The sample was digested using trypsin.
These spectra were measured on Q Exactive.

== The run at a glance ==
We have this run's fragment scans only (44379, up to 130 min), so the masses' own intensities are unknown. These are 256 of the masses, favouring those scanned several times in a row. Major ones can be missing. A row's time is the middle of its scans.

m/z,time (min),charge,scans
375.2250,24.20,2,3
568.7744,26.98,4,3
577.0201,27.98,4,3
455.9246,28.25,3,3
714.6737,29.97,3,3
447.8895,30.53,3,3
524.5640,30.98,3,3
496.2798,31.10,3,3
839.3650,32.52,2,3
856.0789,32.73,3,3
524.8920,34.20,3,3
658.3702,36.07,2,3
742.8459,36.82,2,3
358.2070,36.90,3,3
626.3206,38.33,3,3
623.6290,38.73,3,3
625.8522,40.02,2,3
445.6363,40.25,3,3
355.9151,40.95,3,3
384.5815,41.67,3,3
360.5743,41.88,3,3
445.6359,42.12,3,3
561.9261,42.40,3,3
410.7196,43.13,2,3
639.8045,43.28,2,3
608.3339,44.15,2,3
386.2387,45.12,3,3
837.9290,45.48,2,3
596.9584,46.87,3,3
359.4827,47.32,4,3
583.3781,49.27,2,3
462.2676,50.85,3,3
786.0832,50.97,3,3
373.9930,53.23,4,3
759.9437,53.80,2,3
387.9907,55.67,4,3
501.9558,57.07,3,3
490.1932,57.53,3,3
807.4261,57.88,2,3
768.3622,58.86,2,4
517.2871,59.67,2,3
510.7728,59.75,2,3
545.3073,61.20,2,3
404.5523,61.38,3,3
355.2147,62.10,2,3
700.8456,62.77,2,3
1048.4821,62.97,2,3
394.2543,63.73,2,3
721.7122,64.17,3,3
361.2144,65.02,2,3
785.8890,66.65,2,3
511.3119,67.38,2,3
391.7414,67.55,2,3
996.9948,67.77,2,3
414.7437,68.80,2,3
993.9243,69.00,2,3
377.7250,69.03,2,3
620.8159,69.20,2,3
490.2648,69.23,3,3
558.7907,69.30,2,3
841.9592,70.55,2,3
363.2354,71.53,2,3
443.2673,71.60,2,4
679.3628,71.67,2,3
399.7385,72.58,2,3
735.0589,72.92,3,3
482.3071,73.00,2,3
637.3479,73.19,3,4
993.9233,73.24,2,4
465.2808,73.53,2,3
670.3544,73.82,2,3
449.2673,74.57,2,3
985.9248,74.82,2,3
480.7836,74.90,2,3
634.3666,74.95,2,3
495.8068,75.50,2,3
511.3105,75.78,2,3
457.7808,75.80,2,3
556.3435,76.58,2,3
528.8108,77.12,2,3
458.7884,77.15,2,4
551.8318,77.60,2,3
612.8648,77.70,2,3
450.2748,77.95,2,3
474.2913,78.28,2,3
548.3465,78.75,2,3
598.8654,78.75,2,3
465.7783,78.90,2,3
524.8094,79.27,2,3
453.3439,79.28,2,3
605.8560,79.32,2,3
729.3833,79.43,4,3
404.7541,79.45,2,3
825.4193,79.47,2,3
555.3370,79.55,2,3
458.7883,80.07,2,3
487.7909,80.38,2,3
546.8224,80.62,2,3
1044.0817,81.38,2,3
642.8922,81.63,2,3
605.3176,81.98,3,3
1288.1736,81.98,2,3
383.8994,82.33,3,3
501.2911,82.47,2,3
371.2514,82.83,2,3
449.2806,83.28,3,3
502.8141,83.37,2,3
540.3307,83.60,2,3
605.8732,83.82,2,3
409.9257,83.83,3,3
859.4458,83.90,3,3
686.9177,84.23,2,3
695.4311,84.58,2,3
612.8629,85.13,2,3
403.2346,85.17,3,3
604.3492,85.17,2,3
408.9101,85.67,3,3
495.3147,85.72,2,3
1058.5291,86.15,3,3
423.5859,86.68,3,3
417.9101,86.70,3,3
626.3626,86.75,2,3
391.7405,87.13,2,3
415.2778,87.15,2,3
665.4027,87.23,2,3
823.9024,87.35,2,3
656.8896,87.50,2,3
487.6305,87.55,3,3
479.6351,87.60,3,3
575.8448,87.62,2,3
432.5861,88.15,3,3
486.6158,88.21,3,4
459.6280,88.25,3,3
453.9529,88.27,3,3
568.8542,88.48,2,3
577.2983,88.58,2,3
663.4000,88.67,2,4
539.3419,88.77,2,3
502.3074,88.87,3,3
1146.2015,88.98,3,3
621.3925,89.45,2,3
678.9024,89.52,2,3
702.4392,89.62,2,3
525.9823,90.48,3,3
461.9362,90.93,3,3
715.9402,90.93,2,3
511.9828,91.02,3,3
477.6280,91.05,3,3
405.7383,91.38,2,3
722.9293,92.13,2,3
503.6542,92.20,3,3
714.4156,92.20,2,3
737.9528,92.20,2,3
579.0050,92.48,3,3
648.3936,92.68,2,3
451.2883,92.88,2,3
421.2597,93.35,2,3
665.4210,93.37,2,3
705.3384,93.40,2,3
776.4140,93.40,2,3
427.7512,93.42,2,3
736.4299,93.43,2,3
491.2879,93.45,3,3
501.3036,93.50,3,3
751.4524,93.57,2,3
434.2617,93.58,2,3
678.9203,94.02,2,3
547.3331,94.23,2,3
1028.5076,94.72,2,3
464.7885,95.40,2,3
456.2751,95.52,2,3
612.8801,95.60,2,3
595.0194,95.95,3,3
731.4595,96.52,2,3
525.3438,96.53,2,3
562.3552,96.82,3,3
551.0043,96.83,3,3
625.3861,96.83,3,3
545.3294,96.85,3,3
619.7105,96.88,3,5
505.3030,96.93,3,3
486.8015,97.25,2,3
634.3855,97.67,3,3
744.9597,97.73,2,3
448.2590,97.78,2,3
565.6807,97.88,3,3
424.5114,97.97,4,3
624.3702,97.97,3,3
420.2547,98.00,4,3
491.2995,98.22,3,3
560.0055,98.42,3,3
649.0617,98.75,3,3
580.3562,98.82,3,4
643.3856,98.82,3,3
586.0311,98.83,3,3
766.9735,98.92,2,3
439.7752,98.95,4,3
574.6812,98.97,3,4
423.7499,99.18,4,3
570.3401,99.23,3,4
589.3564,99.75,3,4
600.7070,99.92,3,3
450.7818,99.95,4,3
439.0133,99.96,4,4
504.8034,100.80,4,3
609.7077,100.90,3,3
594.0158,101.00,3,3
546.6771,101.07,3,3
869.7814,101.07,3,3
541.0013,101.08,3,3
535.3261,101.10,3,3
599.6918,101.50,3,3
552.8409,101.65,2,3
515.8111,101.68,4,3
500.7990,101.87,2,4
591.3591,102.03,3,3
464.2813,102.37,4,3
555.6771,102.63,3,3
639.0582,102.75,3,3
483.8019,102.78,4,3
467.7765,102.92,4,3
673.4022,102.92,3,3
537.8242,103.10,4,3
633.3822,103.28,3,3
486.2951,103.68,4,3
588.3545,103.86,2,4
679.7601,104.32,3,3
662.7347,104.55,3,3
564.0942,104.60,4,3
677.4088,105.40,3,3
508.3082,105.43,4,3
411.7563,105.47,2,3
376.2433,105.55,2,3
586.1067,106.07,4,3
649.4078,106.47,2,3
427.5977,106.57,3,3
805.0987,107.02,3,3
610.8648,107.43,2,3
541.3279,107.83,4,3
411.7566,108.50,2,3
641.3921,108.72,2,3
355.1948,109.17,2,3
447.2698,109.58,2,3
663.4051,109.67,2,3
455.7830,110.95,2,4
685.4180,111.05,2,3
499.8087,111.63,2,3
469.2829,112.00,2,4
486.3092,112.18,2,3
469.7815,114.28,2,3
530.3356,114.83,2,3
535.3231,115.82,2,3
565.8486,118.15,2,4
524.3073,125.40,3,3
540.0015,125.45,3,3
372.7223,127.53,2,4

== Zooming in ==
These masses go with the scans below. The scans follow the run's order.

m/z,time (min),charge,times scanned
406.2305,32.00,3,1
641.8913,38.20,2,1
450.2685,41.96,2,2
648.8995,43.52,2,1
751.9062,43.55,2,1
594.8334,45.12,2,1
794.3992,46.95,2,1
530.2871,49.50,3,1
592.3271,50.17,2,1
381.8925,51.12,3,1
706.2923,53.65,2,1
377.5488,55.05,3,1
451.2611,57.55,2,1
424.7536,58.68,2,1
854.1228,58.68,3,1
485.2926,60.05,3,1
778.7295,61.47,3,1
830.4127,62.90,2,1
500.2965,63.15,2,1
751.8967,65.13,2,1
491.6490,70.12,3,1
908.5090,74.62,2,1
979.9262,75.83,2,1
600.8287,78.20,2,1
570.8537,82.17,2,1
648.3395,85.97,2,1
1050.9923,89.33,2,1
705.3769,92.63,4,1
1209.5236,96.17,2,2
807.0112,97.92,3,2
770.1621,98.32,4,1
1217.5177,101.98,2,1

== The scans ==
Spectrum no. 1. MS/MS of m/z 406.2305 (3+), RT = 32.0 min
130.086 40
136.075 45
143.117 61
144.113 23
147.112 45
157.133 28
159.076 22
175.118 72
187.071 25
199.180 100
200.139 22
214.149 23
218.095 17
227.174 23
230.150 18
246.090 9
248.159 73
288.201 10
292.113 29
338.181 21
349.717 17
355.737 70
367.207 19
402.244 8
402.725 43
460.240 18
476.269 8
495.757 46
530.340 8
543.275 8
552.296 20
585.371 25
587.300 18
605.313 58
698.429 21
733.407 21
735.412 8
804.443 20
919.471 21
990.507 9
Ions assigned: y1 = 175.118, y2 = 288.201, y6 = 804.443, y6^2+ = 402.725, y7 = 919.471, y7^2+ = 460.240, y8 = 990.507, y8^2+ = 495.757, y9^2+ = 552.296, b2 = 227.174, a2 = 199.180
Candidate sequences: {"LIADELHHLR": 0.90}

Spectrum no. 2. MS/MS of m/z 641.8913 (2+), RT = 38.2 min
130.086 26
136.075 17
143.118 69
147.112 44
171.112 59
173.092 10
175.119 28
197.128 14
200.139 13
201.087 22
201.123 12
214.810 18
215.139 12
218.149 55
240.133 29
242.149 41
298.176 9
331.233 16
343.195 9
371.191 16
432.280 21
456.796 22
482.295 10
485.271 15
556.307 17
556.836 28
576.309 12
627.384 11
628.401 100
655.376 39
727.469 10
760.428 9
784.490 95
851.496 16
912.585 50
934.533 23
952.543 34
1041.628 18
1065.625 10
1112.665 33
Ions assigned: y1 = 147.112, y2 = 218.149, y3 = 331.233, y4 = 432.280, y6 = 628.401, y7 = 727.469, y8 = 784.490, y9 = 912.585, y9^2+ = 456.796, y10 = 1041.628, y11 = 1112.665, y11^2+ = 556.836, b2 = 171.112, b3 = 242.149, b4 = 371.191, b6 = 556.307, b7 = 655.376, b9 = 851.496, b10 = 952.543, b11 = 1065.625, y1-NH3 = 130.086, y2-H2O = 200.139, y2-NH3 = 201.123, b10-H2O = 934.533, a2 = 143.118, a4 = 343.195, a7 = 627.384, internal-AE-CO = 173.092, internal-VP = 197.128, internal-AE = 201.087, internal-TI = 215.139, internal-PVT = 298.176, internal-PVTIA = 482.295
Candidate sequences: {"AVAEKGVPVTIAK": 0.99}

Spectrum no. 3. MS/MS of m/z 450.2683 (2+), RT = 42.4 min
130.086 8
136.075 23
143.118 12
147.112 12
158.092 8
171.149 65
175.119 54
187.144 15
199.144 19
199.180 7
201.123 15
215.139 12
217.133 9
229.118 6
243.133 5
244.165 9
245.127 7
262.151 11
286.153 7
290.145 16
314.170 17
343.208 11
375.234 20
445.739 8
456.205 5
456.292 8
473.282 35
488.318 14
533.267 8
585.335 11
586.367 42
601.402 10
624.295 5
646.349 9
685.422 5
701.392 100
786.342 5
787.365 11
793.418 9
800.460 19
Ions assigned: y1 = 175.119, y4 = 473.282, y5 = 586.367, y6 = 701.392, y7 = 800.460, b2 = 199.144, b3 = 314.170, y1-NH3 = 158.092, y2-NH3 = 286.153, a2 = 171.149, internal-DI-CO = 201.123, internal-DI = 229.118
Candidate sequences: {"VVDIGIQR": 0.99}

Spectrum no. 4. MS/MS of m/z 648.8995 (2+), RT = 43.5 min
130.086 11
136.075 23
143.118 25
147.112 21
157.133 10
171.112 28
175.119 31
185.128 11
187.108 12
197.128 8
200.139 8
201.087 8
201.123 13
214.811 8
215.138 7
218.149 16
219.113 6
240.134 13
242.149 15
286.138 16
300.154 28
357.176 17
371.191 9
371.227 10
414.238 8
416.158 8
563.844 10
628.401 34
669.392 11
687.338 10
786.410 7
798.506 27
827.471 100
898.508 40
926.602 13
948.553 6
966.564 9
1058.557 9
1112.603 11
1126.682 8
Ions assigned: none
Candidate sequences: no peptide assigned

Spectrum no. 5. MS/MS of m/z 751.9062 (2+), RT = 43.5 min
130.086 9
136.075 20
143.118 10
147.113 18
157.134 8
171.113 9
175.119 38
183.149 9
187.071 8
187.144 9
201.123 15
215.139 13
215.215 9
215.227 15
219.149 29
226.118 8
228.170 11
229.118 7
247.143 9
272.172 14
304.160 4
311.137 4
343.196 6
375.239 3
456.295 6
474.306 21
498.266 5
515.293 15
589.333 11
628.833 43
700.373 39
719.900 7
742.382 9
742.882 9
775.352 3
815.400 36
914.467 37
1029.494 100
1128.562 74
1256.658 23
Ions assigned: y1 = 175.119, y5 = 515.293, y7 = 700.373, y8 = 815.400, y9 = 914.467, y10 = 1029.494, y11 = 1128.562, y12 = 1256.658, y12^2+ = 628.833, b2 = 247.143, b3 = 375.239, b4 = 474.306, b5 = 589.333, y5-NH3 = 498.266, b4-H2O = 456.295, a2 = 219.149, internal-DA = 187.071, internal-VK = 228.170, internal-KVD = 343.196
Candidate sequences: {"FVKVDVDANPATAR": 0.99}

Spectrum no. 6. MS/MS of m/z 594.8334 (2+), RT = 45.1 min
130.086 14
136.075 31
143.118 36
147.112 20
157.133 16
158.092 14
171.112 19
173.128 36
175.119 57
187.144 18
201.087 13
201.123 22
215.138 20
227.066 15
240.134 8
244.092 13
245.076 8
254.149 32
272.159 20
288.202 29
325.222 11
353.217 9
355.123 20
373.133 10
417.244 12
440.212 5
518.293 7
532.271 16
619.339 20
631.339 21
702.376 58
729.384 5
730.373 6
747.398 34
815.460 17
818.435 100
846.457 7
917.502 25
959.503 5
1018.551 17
Ions assigned: y1 = 175.119, y2 = 288.202, y3 = 417.244, y4 = 518.293, y5 = 619.339, y6 = 747.398, y7 = 818.435, y8 = 917.502, y9 = 1018.551, b2 = 171.112, b3 = 272.159, y1-NH3 = 158.092, y6-H2O = 729.384, y6-NH3 = 730.373, b3-H2O = 254.149, b4-H2O = 353.217, a2 = 143.118, internal-TV-CO = 173.128, internal-LT-CO = 187.144, internal-TV = 201.123, internal-LT = 215.138
Candidate sequences: {"GLTVAQTTELR": 0.99}

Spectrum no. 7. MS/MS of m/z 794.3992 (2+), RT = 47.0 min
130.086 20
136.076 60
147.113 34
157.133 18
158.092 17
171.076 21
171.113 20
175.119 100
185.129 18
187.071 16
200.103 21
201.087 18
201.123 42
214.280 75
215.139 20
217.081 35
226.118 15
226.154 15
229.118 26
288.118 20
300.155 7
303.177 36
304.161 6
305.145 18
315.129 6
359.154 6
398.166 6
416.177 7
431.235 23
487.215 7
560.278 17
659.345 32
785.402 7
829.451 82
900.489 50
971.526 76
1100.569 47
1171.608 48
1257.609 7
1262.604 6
Ions assigned: y1 = 175.119, y2 = 303.177, y4 = 431.235, y5 = 560.278, y8 = 829.451, y9 = 900.489, y10 = 971.526, y11 = 1100.569, y12 = 1171.608, b2 = 217.081, b3 = 288.118, b4 = 416.177, b5 = 487.215, y1-NH3 = 158.092, b4-H2O = 398.166, internal-DA = 187.071, internal-AQ = 200.103, internal-AE = 201.087, internal-LEG = 300.155, internal-DAQ = 315.129
Candidate sequences: {"TDAQAEAAGVLEGAQR as its M+1 isotope": 0.98}

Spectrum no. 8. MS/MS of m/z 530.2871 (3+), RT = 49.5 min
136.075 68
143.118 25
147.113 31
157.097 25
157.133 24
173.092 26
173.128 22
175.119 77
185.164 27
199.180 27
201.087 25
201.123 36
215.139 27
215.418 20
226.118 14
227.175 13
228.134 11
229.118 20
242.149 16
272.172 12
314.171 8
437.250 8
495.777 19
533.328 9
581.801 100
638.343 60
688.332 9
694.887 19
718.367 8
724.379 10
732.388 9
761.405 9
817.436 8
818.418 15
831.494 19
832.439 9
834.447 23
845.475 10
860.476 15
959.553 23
Ions assigned: y1 = 175.119, y8 = 834.447, y9^2+ = 495.777, y11^2+ = 581.801, y12^2+ = 638.343, y13^2+ = 694.887, b2 = 201.087, b3 = 314.171, a2 = 173.092, internal-LL-CO = 199.180, internal-LL = 227.175, Y immonium = 136.075
Candidate sequences: {"EALLGDRPGSYAIAR": 0.90}

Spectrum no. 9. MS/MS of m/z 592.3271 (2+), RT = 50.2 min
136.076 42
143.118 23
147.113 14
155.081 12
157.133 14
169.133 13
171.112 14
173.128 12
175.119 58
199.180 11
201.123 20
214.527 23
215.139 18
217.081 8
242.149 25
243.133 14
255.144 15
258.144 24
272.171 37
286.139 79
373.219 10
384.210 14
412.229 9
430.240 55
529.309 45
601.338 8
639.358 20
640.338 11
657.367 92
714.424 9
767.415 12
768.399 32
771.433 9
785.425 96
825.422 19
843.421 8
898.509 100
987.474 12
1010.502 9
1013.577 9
Ions assigned: none
Candidate sequences: none found

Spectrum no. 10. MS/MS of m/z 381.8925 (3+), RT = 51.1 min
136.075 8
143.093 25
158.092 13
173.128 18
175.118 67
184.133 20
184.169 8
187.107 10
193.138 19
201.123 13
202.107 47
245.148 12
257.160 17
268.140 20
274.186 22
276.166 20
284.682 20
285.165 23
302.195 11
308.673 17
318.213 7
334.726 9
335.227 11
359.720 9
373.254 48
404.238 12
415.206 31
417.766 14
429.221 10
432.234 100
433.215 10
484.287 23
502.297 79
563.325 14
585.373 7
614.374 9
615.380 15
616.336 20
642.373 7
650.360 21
Ions assigned: y1 = 175.118, y2 = 274.186, y3 = 373.254, y4 = 502.297, y5 = 615.380, b2 = 285.165, b3 = 432.234, b5 = 642.373, y1-NH3 = 158.092, y2-NH3 = 257.160, y4-H2O = 484.287, b2-NH3 = 268.140, b3-NH3 = 415.206, a3 = 404.238, a5 = 614.374
Candidate sequences: {"QRFPLEVVR": 0.99}

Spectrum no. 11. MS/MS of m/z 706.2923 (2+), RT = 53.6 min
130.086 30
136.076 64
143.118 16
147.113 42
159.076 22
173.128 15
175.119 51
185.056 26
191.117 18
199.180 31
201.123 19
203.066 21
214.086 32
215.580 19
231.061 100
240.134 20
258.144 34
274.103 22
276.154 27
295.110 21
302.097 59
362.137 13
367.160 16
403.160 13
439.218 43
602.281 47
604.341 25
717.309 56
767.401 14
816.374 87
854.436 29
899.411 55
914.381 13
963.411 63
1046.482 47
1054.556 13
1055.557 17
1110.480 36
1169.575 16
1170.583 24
Ions assigned: y1 = 147.113, y2 = 276.154, y3 = 439.218, y4 = 602.281, y5 = 717.309, y6 = 816.374, y7 = 963.411, y8 = 1110.480, b2 = 231.061, b3 = 302.097, y1-NH3 = 130.086, y2-H2O = 258.144, y7-CH4SO = 899.411, y8-CH4SO = 1046.482, a2 = 203.066, a3 = 274.103, internal-FM[Oxidation] = 295.110, internal-M[Oxidation]VD = 362.137, Y immonium = 136.076
Candidate sequences: {"DN[Deamidated]AFM[Oxidation]VDYYEK": 0.98}

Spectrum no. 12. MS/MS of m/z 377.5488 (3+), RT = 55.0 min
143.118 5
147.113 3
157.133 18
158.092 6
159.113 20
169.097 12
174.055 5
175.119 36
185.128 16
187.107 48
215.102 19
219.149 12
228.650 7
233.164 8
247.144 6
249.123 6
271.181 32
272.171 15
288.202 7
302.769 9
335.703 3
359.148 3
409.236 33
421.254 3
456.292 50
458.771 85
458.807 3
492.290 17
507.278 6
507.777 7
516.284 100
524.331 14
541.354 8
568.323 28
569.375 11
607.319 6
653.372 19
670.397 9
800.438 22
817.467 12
Ions assigned: y1 = 175.119, y2 = 272.171, y4 = 541.354, y4^2+ = 271.181, y5 = 670.397, y5^2+ = 335.703, y6 = 817.467, y6^2+ = 409.236, y7^2+ = 458.771, y8^2+ = 516.284, b2 = 215.102, y1-NH3 = 158.092, y4-NH3 = 524.331, y5-NH3 = 653.372, y6-NH3 = 800.438, y8-H2O^2+ = 507.278, a2 = 187.107, internal-VF-CO = 219.149, internal-VF = 247.144, y8-H2O^2+ isotope = 507.777
Candidate sequences: {"VDVFELRPR": 0.99}

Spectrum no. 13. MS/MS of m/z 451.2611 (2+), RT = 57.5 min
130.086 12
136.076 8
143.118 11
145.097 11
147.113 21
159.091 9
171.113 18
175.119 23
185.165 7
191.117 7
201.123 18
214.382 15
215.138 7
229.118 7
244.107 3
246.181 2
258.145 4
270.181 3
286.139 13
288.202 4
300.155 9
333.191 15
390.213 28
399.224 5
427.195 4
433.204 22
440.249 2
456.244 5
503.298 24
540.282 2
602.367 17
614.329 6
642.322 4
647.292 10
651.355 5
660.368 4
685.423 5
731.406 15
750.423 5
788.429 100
Ions assigned: y1 = 147.113, y2 = 333.191, y3 = 390.213, y4 = 503.298, y5 = 602.367, y6 = 731.406, y7 = 788.429, b2 = 171.113, b3 = 300.155, b4 = 399.224, y1-NH3 = 130.086, a2 = 143.118, internal-EV-CO = 201.123, internal-EV = 229.118, internal-GW = 244.107, internal-VLG = 270.181, internal-GEV = 286.139, W immonium = 159.091
Candidate sequences: {"IGEVLGWK": 0.99}

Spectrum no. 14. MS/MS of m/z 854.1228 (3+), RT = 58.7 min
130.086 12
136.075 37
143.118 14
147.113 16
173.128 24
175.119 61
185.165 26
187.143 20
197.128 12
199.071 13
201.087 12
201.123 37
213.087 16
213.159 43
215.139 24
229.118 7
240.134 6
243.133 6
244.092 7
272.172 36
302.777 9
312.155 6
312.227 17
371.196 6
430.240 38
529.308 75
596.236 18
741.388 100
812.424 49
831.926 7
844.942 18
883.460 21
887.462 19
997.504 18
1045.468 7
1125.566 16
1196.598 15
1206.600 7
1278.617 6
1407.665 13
Ions assigned: y1 = 175.119, y4 = 430.240, y5 = 529.308, y7 = 741.388, y7^2+ = 371.196, y8 = 812.424, y9 = 883.460, y10 = 997.504, y11 = 1125.566, y12 = 1196.598, b2 = 213.159, b3 = 312.227, a2 = 185.165, internal-TI-CO = 187.143, internal-VP = 197.128, internal-PD = 213.087, internal-TI = 215.139, internal-AAP = 240.134, internal-PDV = 312.155
Candidate sequences: {"VLVVGNPANTNATIAQNAAPDVPASR": 0.90}

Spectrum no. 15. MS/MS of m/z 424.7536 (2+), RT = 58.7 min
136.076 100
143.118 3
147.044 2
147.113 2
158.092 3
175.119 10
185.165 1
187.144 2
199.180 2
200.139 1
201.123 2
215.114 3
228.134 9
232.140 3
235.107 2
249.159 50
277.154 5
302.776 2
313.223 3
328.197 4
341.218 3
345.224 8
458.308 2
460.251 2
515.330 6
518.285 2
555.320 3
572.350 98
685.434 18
Ions assigned: y1 = 175.119, y2 = 232.140, y3 = 345.224, y4 = 458.308, y5 = 515.330, y6 = 572.350, y7 = 685.434, b2 = 277.154, y1-NH3 = 158.092, y2-NH3 = 215.114, y3-NH3 = 328.197, y6-NH3 = 555.320, a2 = 249.159, internal-LGG = 228.134, internal-LGGL = 341.218, Y immonium = 136.076
Candidate sequences: {"YLGGLLGR": 0.50, "YLGGLIGR": 0.50}
Leucine and isoleucine cannot be told apart here.

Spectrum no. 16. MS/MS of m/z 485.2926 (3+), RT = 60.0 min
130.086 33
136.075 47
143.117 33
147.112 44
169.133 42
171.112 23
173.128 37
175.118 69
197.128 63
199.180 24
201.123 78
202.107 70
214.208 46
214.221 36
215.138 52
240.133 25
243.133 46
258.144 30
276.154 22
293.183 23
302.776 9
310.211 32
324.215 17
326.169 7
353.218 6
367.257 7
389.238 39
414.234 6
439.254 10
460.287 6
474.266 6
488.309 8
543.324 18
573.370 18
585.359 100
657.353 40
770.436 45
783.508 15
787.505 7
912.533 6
Ions assigned: y1 = 147.112, y2 = 276.154, y3 = 389.238, y4 = 488.309, y5 = 585.359, y5^2+ = 293.183, y8 = 912.533, b2 = 201.123, b4 = 414.234, b6 = 657.353, b7 = 770.436, y1-NH3 = 130.086, y2-H2O = 258.144, a2 = 173.128, internal-VP-CO = 169.133, internal-VP = 197.128, internal-LE-CO = 215.138, internal-LE = 243.133, internal-IVP = 310.211, internal-PVLE = 439.254
Candidate sequences: {"ISNVKDIVPVLEK": 0.99}

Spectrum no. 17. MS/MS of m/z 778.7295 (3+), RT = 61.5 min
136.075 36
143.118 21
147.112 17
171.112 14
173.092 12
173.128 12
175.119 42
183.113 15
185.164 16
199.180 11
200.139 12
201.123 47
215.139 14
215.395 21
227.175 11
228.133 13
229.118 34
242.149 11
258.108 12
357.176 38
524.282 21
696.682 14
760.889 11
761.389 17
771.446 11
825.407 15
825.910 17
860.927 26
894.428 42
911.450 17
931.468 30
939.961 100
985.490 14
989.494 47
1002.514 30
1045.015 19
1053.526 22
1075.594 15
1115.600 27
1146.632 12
Ions assigned: y1 = 175.119, y4 = 524.282, y8 = 894.428, y13^2+ = 760.889, y14^2+ = 825.407, y15^2+ = 860.927, y16^2+ = 911.450, y17^2+ = 939.961, y18^2+ = 989.494, y19^2+ = 1053.526, b2 = 229.118, b3 = 357.176, y19-NH3^2+ = 1045.015, a2 = 201.123, internal-TA = 173.092, internal-IL-CO = 199.180, internal-QV-CO = 200.139, internal-IL = 227.175, internal-QV = 228.133, internal-EQ = 258.108, Y immonium = 136.075, y13^2+ isotope = 761.389, y14^2+ isotope = 825.910
Candidate sequences: {"VEQVGTAEEILRDPASDYVSR": 0.99}

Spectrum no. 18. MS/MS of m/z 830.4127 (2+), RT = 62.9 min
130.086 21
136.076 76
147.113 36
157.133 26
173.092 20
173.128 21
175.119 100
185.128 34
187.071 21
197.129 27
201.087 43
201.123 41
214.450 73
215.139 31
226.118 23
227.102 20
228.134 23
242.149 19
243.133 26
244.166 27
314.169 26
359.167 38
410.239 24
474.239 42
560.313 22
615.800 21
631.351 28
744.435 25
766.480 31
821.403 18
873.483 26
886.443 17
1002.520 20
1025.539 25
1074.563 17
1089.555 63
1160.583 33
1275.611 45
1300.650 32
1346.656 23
Ions assigned: y1 = 175.119, y5 = 560.313, y6 = 631.351, y7 = 744.435, y8 = 873.483, y9 = 1002.520, y10 = 1089.555, y11 = 1160.583, y12 = 1275.611, y13 = 1346.656, b2 = 201.087, b3 = 314.169, a2 = 173.092, precursor-H2O^2+ = 821.403, internal-LA-CO = 157.133, internal-SL-CO = 173.128, internal-LA = 185.128, internal-AD = 187.071, internal-SL = 201.123, internal-EL-CO = 215.139, internal-LN = 228.134, internal-EL = 243.133
Candidate sequences: {"AELADASEELASLNAR": 0.99}

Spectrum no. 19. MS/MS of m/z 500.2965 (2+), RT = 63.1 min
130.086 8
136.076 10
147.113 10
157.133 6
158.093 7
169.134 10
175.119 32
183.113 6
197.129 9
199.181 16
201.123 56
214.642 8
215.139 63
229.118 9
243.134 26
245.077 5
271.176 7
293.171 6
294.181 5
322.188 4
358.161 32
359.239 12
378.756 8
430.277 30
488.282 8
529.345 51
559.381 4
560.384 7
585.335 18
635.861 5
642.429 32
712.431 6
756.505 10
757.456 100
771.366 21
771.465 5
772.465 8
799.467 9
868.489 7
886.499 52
Ions assigned: y1 = 175.119, y3 = 359.239, y4 = 430.277, y5 = 529.345, y6 = 642.429, y7 = 757.456, y8 = 886.499, b2 = 243.134, b3 = 358.161, y1-NH3 = 158.093, y2-NH3 = 271.176, y8-H2O = 868.489, a2 = 215.139, internal-DI-CO = 201.123, internal-DI = 229.118, internal-ED = 245.077
Candidate sequences: {"IEDIVAALR": 0.99}

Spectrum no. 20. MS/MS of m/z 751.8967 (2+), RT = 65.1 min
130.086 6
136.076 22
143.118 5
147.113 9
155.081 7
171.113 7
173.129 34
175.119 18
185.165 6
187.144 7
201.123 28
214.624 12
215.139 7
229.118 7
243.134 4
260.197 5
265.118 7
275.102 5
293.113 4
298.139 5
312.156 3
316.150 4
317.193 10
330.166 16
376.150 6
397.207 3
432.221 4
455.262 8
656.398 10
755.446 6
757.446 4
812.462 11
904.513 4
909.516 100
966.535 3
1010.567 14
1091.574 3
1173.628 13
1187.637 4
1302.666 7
Ions assigned: none
Candidate sequences: no confident match

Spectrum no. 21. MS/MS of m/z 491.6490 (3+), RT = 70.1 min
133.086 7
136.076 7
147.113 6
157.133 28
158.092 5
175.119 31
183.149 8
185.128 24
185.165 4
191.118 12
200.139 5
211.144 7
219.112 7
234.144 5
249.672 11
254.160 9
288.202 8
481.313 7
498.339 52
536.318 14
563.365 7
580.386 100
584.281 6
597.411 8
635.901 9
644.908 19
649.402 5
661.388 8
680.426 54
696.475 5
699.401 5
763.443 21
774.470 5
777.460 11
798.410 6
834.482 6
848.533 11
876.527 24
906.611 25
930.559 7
Ions assigned: none
Candidate sequences: not identified

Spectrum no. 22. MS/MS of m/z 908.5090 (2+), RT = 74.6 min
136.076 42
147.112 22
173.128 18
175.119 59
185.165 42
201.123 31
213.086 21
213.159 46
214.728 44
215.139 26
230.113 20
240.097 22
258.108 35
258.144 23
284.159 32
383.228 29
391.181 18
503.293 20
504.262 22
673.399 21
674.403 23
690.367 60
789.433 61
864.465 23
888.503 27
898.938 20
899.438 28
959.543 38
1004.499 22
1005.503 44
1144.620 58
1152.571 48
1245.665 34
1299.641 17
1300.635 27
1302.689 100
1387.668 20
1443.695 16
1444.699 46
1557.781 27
Ions assigned: y1 = 147.112, y3 = 391.181, y4 = 504.262, y6 = 690.367, y7 = 789.433, y8 = 888.503, y9 = 959.543, y11 = 1144.620, y12 = 1245.665, y13 = 1302.689, b2 = 213.159, y2-H2O = 258.144, b4-H2O = 383.228, a2 = 185.165, internal-SL-CO = 173.128, internal-SL = 201.123, internal-LT = 215.139
Candidate sequences: {"VLTSLGTGQAVVSVLDEK": 0.99}

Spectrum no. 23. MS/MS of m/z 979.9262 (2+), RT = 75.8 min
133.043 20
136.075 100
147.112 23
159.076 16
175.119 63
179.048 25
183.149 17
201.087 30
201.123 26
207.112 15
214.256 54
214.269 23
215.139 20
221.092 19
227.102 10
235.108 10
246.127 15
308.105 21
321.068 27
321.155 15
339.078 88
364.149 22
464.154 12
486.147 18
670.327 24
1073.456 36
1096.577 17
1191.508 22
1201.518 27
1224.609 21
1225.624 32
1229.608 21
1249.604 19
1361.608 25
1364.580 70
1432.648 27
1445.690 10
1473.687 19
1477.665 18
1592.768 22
Ions assigned: y1 = 179.048, y2 = 339.078, y3 = 486.147, y8 = 1073.456, y9 = 1201.518, y10 = 1364.580, y11 = 1477.665, b2 = 221.092, b12 = 1473.687, y2-H2O = 321.068, b4-H2O = 464.154, a12 = 1445.690, C(cam) immonium = 133.043, Y immonium = 136.075
Candidate sequences: {"YGTC[Carbamidomethyl]IYQGRLW[Trp->Kynurenin]AFC[Carbamidomethyl]C[Carbamidomethyl]": 0.85}

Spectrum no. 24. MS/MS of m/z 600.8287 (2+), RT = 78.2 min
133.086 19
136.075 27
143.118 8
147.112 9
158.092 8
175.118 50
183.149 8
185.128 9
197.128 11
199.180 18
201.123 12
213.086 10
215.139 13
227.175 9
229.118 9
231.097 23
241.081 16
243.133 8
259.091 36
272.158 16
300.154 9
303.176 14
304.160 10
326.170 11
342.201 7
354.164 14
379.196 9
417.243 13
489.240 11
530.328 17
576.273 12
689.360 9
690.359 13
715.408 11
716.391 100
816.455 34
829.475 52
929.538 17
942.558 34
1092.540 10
Ions assigned: y1 = 175.118, y2 = 304.160, y3 = 417.243, y4 = 530.328, y6 = 716.391, y7 = 829.475, y8 = 942.558, b2 = 259.091, y1-NH3 = 158.092, b2-H2O = 241.081, b3-H2O = 354.164, a2 = 231.097, internal-AL = 185.128, internal-LL-CO = 199.180, internal-LD-CO = 201.123, internal-EL-CO = 215.139, internal-LL = 227.175, internal-LD = 229.118, internal-EL = 243.133, internal-LDA = 300.154, internal-LLD = 342.201
Candidate sequences: {"EELLDALIER": 0.99}

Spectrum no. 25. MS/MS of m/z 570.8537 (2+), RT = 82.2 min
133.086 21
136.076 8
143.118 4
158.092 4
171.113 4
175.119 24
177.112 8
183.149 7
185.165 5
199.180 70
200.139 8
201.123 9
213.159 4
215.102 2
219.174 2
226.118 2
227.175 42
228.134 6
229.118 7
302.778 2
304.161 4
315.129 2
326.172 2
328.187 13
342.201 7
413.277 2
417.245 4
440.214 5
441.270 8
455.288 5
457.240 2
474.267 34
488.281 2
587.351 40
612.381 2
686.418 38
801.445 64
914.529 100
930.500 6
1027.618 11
Ions assigned: y1 = 175.119, y2 = 304.161, y3 = 417.245, y4 = 474.267, y5 = 587.351, y6 = 686.418, y7 = 801.445, y8 = 914.529, y9 = 1027.618, b2 = 227.175, b4 = 455.288, y1-NH3 = 158.092, y4-NH3 = 457.240, a2 = 199.180, internal-IG-CO = 143.118, internal-IG = 171.113, internal-VI-CO = 185.165, internal-LD-CO = 201.123, internal-VI = 213.159, internal-DV = 215.102, internal-LD = 229.118, internal-LDV = 328.187, internal-LLD = 342.201, internal-LLDV = 441.270
Candidate sequences: {"LLLDVIGIER": 0.99}

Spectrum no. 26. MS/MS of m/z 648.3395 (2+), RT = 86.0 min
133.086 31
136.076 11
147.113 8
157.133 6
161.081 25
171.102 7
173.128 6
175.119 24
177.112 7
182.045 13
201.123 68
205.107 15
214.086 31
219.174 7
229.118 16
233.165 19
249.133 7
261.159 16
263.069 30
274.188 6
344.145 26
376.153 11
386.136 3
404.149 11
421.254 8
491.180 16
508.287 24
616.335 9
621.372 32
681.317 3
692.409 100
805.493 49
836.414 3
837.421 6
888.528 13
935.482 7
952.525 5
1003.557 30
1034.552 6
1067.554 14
Ions assigned: y1 = 175.119, y2 = 274.188, y3 = 421.254, y4 = 508.287, y5 = 621.372, y6 = 692.409, y7 = 805.493, y8 = 952.525, y9 = 1067.554, b2 = 229.118, b3 = 344.145, b4 = 491.180, y8-CH4SO = 888.528, y9-CH4SO = 1003.557, a2 = 201.123, precursor-CH4SO^2+ = 616.335, internal-DM[Oxidation] = 263.069, internal-IDM[Oxidation] = 376.153
Candidate sequences: {"DIDM[Oxidation]IALSFVR": 0.99}

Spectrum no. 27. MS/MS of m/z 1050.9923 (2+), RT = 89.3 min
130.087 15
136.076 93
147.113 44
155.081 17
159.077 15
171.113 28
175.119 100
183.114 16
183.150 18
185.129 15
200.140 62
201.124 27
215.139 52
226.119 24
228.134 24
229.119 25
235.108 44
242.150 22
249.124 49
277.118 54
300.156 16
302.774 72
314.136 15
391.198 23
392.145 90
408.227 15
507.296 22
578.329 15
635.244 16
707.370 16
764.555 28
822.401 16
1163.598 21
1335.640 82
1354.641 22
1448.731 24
Ions assigned: y1 = 147.113, y3 = 408.227, y4 = 507.296, y5 = 578.329, y6 = 707.370, y7 = 822.401, y10 = 1163.598, y12 = 1335.640, y13 = 1448.731, b2 = 277.118, b3 = 392.145, y1-NH3 = 130.087, y2-H2O = 200.140, y2-NH3 = 201.124, y3-NH3 = 391.198, b5-H2O = 635.244, a2 = 249.124, internal-GL = 171.113, internal-NL = 228.134, internal-LD = 229.119, internal-EAV = 300.156
Candidate sequences: {"FEDFNLDGLDIDEAVW[Trp->Kynurenin]AK": 0.90}

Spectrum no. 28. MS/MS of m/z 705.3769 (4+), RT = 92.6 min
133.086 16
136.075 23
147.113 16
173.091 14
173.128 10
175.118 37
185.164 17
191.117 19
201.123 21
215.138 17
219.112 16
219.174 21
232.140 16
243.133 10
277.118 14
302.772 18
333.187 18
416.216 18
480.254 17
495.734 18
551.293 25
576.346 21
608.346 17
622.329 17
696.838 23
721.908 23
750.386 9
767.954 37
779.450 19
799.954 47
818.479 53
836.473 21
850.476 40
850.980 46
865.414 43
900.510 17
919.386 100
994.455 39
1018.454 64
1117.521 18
Ions assigned: y1 = 175.118, y10^2+ = 608.346, y12^2+ = 721.908, y14^2+ = 799.954, y15^2+ = 850.476, b2 = 219.112, b9 = 919.386, b10 = 1018.454, b11 = 1117.521, y10-CH4SO^2+ = 576.346, y14-CH4SO^2+ = 767.954, y15-CH4SO^2+ = 818.479, b5-H2O^2+ = 243.133, a2 = 191.117, y15^2+ isotope = 850.980
Candidate sequences: {"FAAGRDDADVVTGVNLPM[Oxidation]VIEVLSRR as its M+2 isotope": 0.75, "FAAGRDDADVVTGVNLP[Oxidation]MVIEVLSRR as its M+2 isotope": 0.15}
Same sequence; the site is what is uncertain.

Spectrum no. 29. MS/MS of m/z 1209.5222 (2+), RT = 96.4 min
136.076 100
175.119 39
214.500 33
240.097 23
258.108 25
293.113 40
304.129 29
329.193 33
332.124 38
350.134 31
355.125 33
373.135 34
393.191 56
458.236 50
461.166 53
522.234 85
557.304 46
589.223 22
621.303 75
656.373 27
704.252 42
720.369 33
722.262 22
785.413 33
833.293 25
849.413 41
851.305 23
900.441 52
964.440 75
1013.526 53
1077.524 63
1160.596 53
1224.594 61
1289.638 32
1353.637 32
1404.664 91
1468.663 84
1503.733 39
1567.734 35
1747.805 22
Ions assigned: y1 = 175.119, y3 = 393.191, y4 = 522.234, y5 = 621.303, y6 = 720.369, y7 = 849.413, y8 = 964.440, y9 = 1077.524, y10 = 1224.594, y11 = 1353.637, y12 = 1468.663, y13 = 1567.734, b3 = 350.134, b6 = 722.262, b7 = 851.305, y3-CH4SO = 329.193, y4-CH4SO = 458.236, y5-CH4SO = 557.304, y6-CH4SO = 656.373, y7-CH4SO = 785.413, y8-CH4SO = 900.441, y9-CH4SO = 1013.526, y10-CH4SO = 1160.596, y11-CH4SO = 1289.638, y12-CH4SO = 1404.664, y13-CH4SO = 1503.733, y15-CH4SO = 1747.805, b3-H2O = 332.124, b4-H2O = 461.166, b5-H2O = 589.223, b6-H2O = 704.252, b7-H2O = 833.293, internal-EQ-H2O = 240.097, internal-EQ = 258.108, internal-YE = 293.113, internal-EQD-H2O = 355.125, internal-EQD = 373.135, Y immonium = 136.076
Candidate sequences: {"EGYEQDEVDEFLDEVVEAM[Oxidation]R": 0.99}

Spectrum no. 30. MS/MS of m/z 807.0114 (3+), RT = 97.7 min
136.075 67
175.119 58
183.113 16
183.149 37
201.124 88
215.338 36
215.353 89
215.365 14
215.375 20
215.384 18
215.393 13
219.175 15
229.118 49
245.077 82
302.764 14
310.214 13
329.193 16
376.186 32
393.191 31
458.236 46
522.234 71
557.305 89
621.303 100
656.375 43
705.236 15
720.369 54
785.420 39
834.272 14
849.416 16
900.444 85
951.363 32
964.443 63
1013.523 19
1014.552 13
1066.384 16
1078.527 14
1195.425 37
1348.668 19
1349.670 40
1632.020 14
Relative to scan 29, this peptide measures about 0.98 Da heavier. Shared peaks include scan 29's y1, y3, y4, y5, y6, y7 and y8.
Ions assigned: y1 = 175.119, y3 = 393.191, y4 = 522.234, y5 = 621.303, y6 = 720.369, y7 = 849.416, y8 = 964.443, b8 = 951.363, b9 = 1066.384, b10 = 1195.425, y3-CH4SO = 329.193, y4-CH4SO = 458.236, y5-CH4SO = 557.305, y6-CH4SO = 656.375, y7-CH4SO = 785.420, y8-CH4SO = 900.444, y9-CH4SO = 1013.523, b6-H2O = 705.236, b7-H2O = 834.272, internal-FLD = 376.186, Y immonium = 136.075
Candidate sequences: {"EGYEQ[Deamidated]DEVDEFLDEVVEAM[Oxidation]R": 0.90}

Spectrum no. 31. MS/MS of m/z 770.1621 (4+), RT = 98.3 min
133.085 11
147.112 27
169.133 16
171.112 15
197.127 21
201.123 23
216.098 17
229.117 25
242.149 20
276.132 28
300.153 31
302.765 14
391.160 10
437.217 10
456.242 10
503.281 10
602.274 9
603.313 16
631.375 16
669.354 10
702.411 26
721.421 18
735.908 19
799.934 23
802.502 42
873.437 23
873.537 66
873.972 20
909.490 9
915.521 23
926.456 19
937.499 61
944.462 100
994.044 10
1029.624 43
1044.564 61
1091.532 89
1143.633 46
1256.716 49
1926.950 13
Ions assigned: y1 = 147.112, y5 = 503.281, y6 = 631.375, y7 = 702.411, y9 = 915.521, y10 = 1044.564, y11 = 1143.633, y12 = 1256.716, y14^2+ = 735.908, y15^2+ = 799.934, y18^2+ = 937.499, y19^2+ = 994.044, b3 = 242.149, b9^2+ = 437.217, b10 = 944.462, b11 = 1091.532, b7-H2O = 669.354, b10-H2O = 926.456, internal-GL = 171.112, internal-VE-CO = 201.123, internal-VE = 229.117, internal-FQ = 276.132, internal-EAV = 300.153, internal-FQD = 391.160, internal-QDVL = 456.242
Candidate sequences: {"AGLTKTDADAFLGAFQDVLVENVAKGEAVK": 0.99}

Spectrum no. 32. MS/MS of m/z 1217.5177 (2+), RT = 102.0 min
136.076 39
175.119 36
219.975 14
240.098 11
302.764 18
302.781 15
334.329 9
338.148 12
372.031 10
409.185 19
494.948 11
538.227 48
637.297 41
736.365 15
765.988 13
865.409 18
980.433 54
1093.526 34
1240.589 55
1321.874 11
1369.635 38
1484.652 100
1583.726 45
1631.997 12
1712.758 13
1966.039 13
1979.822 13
Against scan 29, the neutral mass is about 15.99 Da heavier. The peaks in common include scan 29's y1. Moved by the same mass: that scan's y3 to 409.185, y4 to 538.227, y5 to 637.297, y6 to 736.365, y7 to 865.409.
Ions assigned: y1 = 175.119, y2 = 338.148, y3 = 409.185, y4 = 538.227, y5 = 637.297, y6 = 736.365, y7 = 865.409, y8 = 980.433, y9 = 1093.526, y10 = 1240.589, y11 = 1369.635, y12 = 1484.652, y13 = 1583.726, y14 = 1712.758, Y immonium = 136.076
Candidate sequences: {"EGYEQDEVDEFLDEVVEAM[Dioxidation]R": 0.90}

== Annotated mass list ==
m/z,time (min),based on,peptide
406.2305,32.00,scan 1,LIADELHHLR
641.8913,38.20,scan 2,AVAEKGVPVTIAK
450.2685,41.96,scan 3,VVDIGIQR
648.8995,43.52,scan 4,unknown
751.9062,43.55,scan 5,FVKVDVDANPATAR
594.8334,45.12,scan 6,GLTVAQTTELR
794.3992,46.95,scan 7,TDAQAEAAGVLEGAQR as its M+1 isotope
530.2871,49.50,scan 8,EALLGDRPGSYAIAR
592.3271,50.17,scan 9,unknown
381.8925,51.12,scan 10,QRFPLEVVR
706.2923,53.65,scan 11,DN[Deamidated]AFM[Oxidation]VDYYEK
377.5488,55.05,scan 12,VDVFELRPR
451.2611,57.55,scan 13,IGEVLGWK
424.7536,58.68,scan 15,YLGGLLGR (I or L uncertain)
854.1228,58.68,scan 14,VLVVGNPANTNATIAQNAAPDVPASR
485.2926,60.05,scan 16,ISNVKDIVPVLEK
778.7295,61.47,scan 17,VEQVGTAEEILRDPASDYVSR
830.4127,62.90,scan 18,AELADASEELASLNAR
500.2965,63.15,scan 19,IEDIVAALR
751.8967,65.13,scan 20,unknown
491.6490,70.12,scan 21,unknown
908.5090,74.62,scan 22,VLTSLGTGQAVVSVLDEK
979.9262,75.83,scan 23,YGTC[Carbamidomethyl]IYQGRLW[Trp->Kynurenin]AFC[Carbamidomethyl]C[Carbamidomethyl]
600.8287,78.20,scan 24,EELLDALIER
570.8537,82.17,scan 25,LLLDVIGIER
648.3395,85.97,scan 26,DIDM[Oxidation]IALSFVR
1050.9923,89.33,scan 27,FEDFNLDGLDIDEAVW[Trp->Kynurenin]AK
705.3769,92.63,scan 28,FAAGRDDADVVTGVNLPM[Oxidation]VIEVLSRR as its M+2 isotope (site uncertain)
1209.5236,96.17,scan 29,EGYEQDEVDEFLDEVVEAM[Oxidation]R
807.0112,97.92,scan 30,EGYEQ[Deamidated]DEVDEFLDEVVEAM[Oxidation]R
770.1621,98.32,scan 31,AGLTKTDADAFLGAFQDVLVENVAKGEAVK
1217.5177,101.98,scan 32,EGYEQDEVDEFLDEVVEAM[Dioxidation]R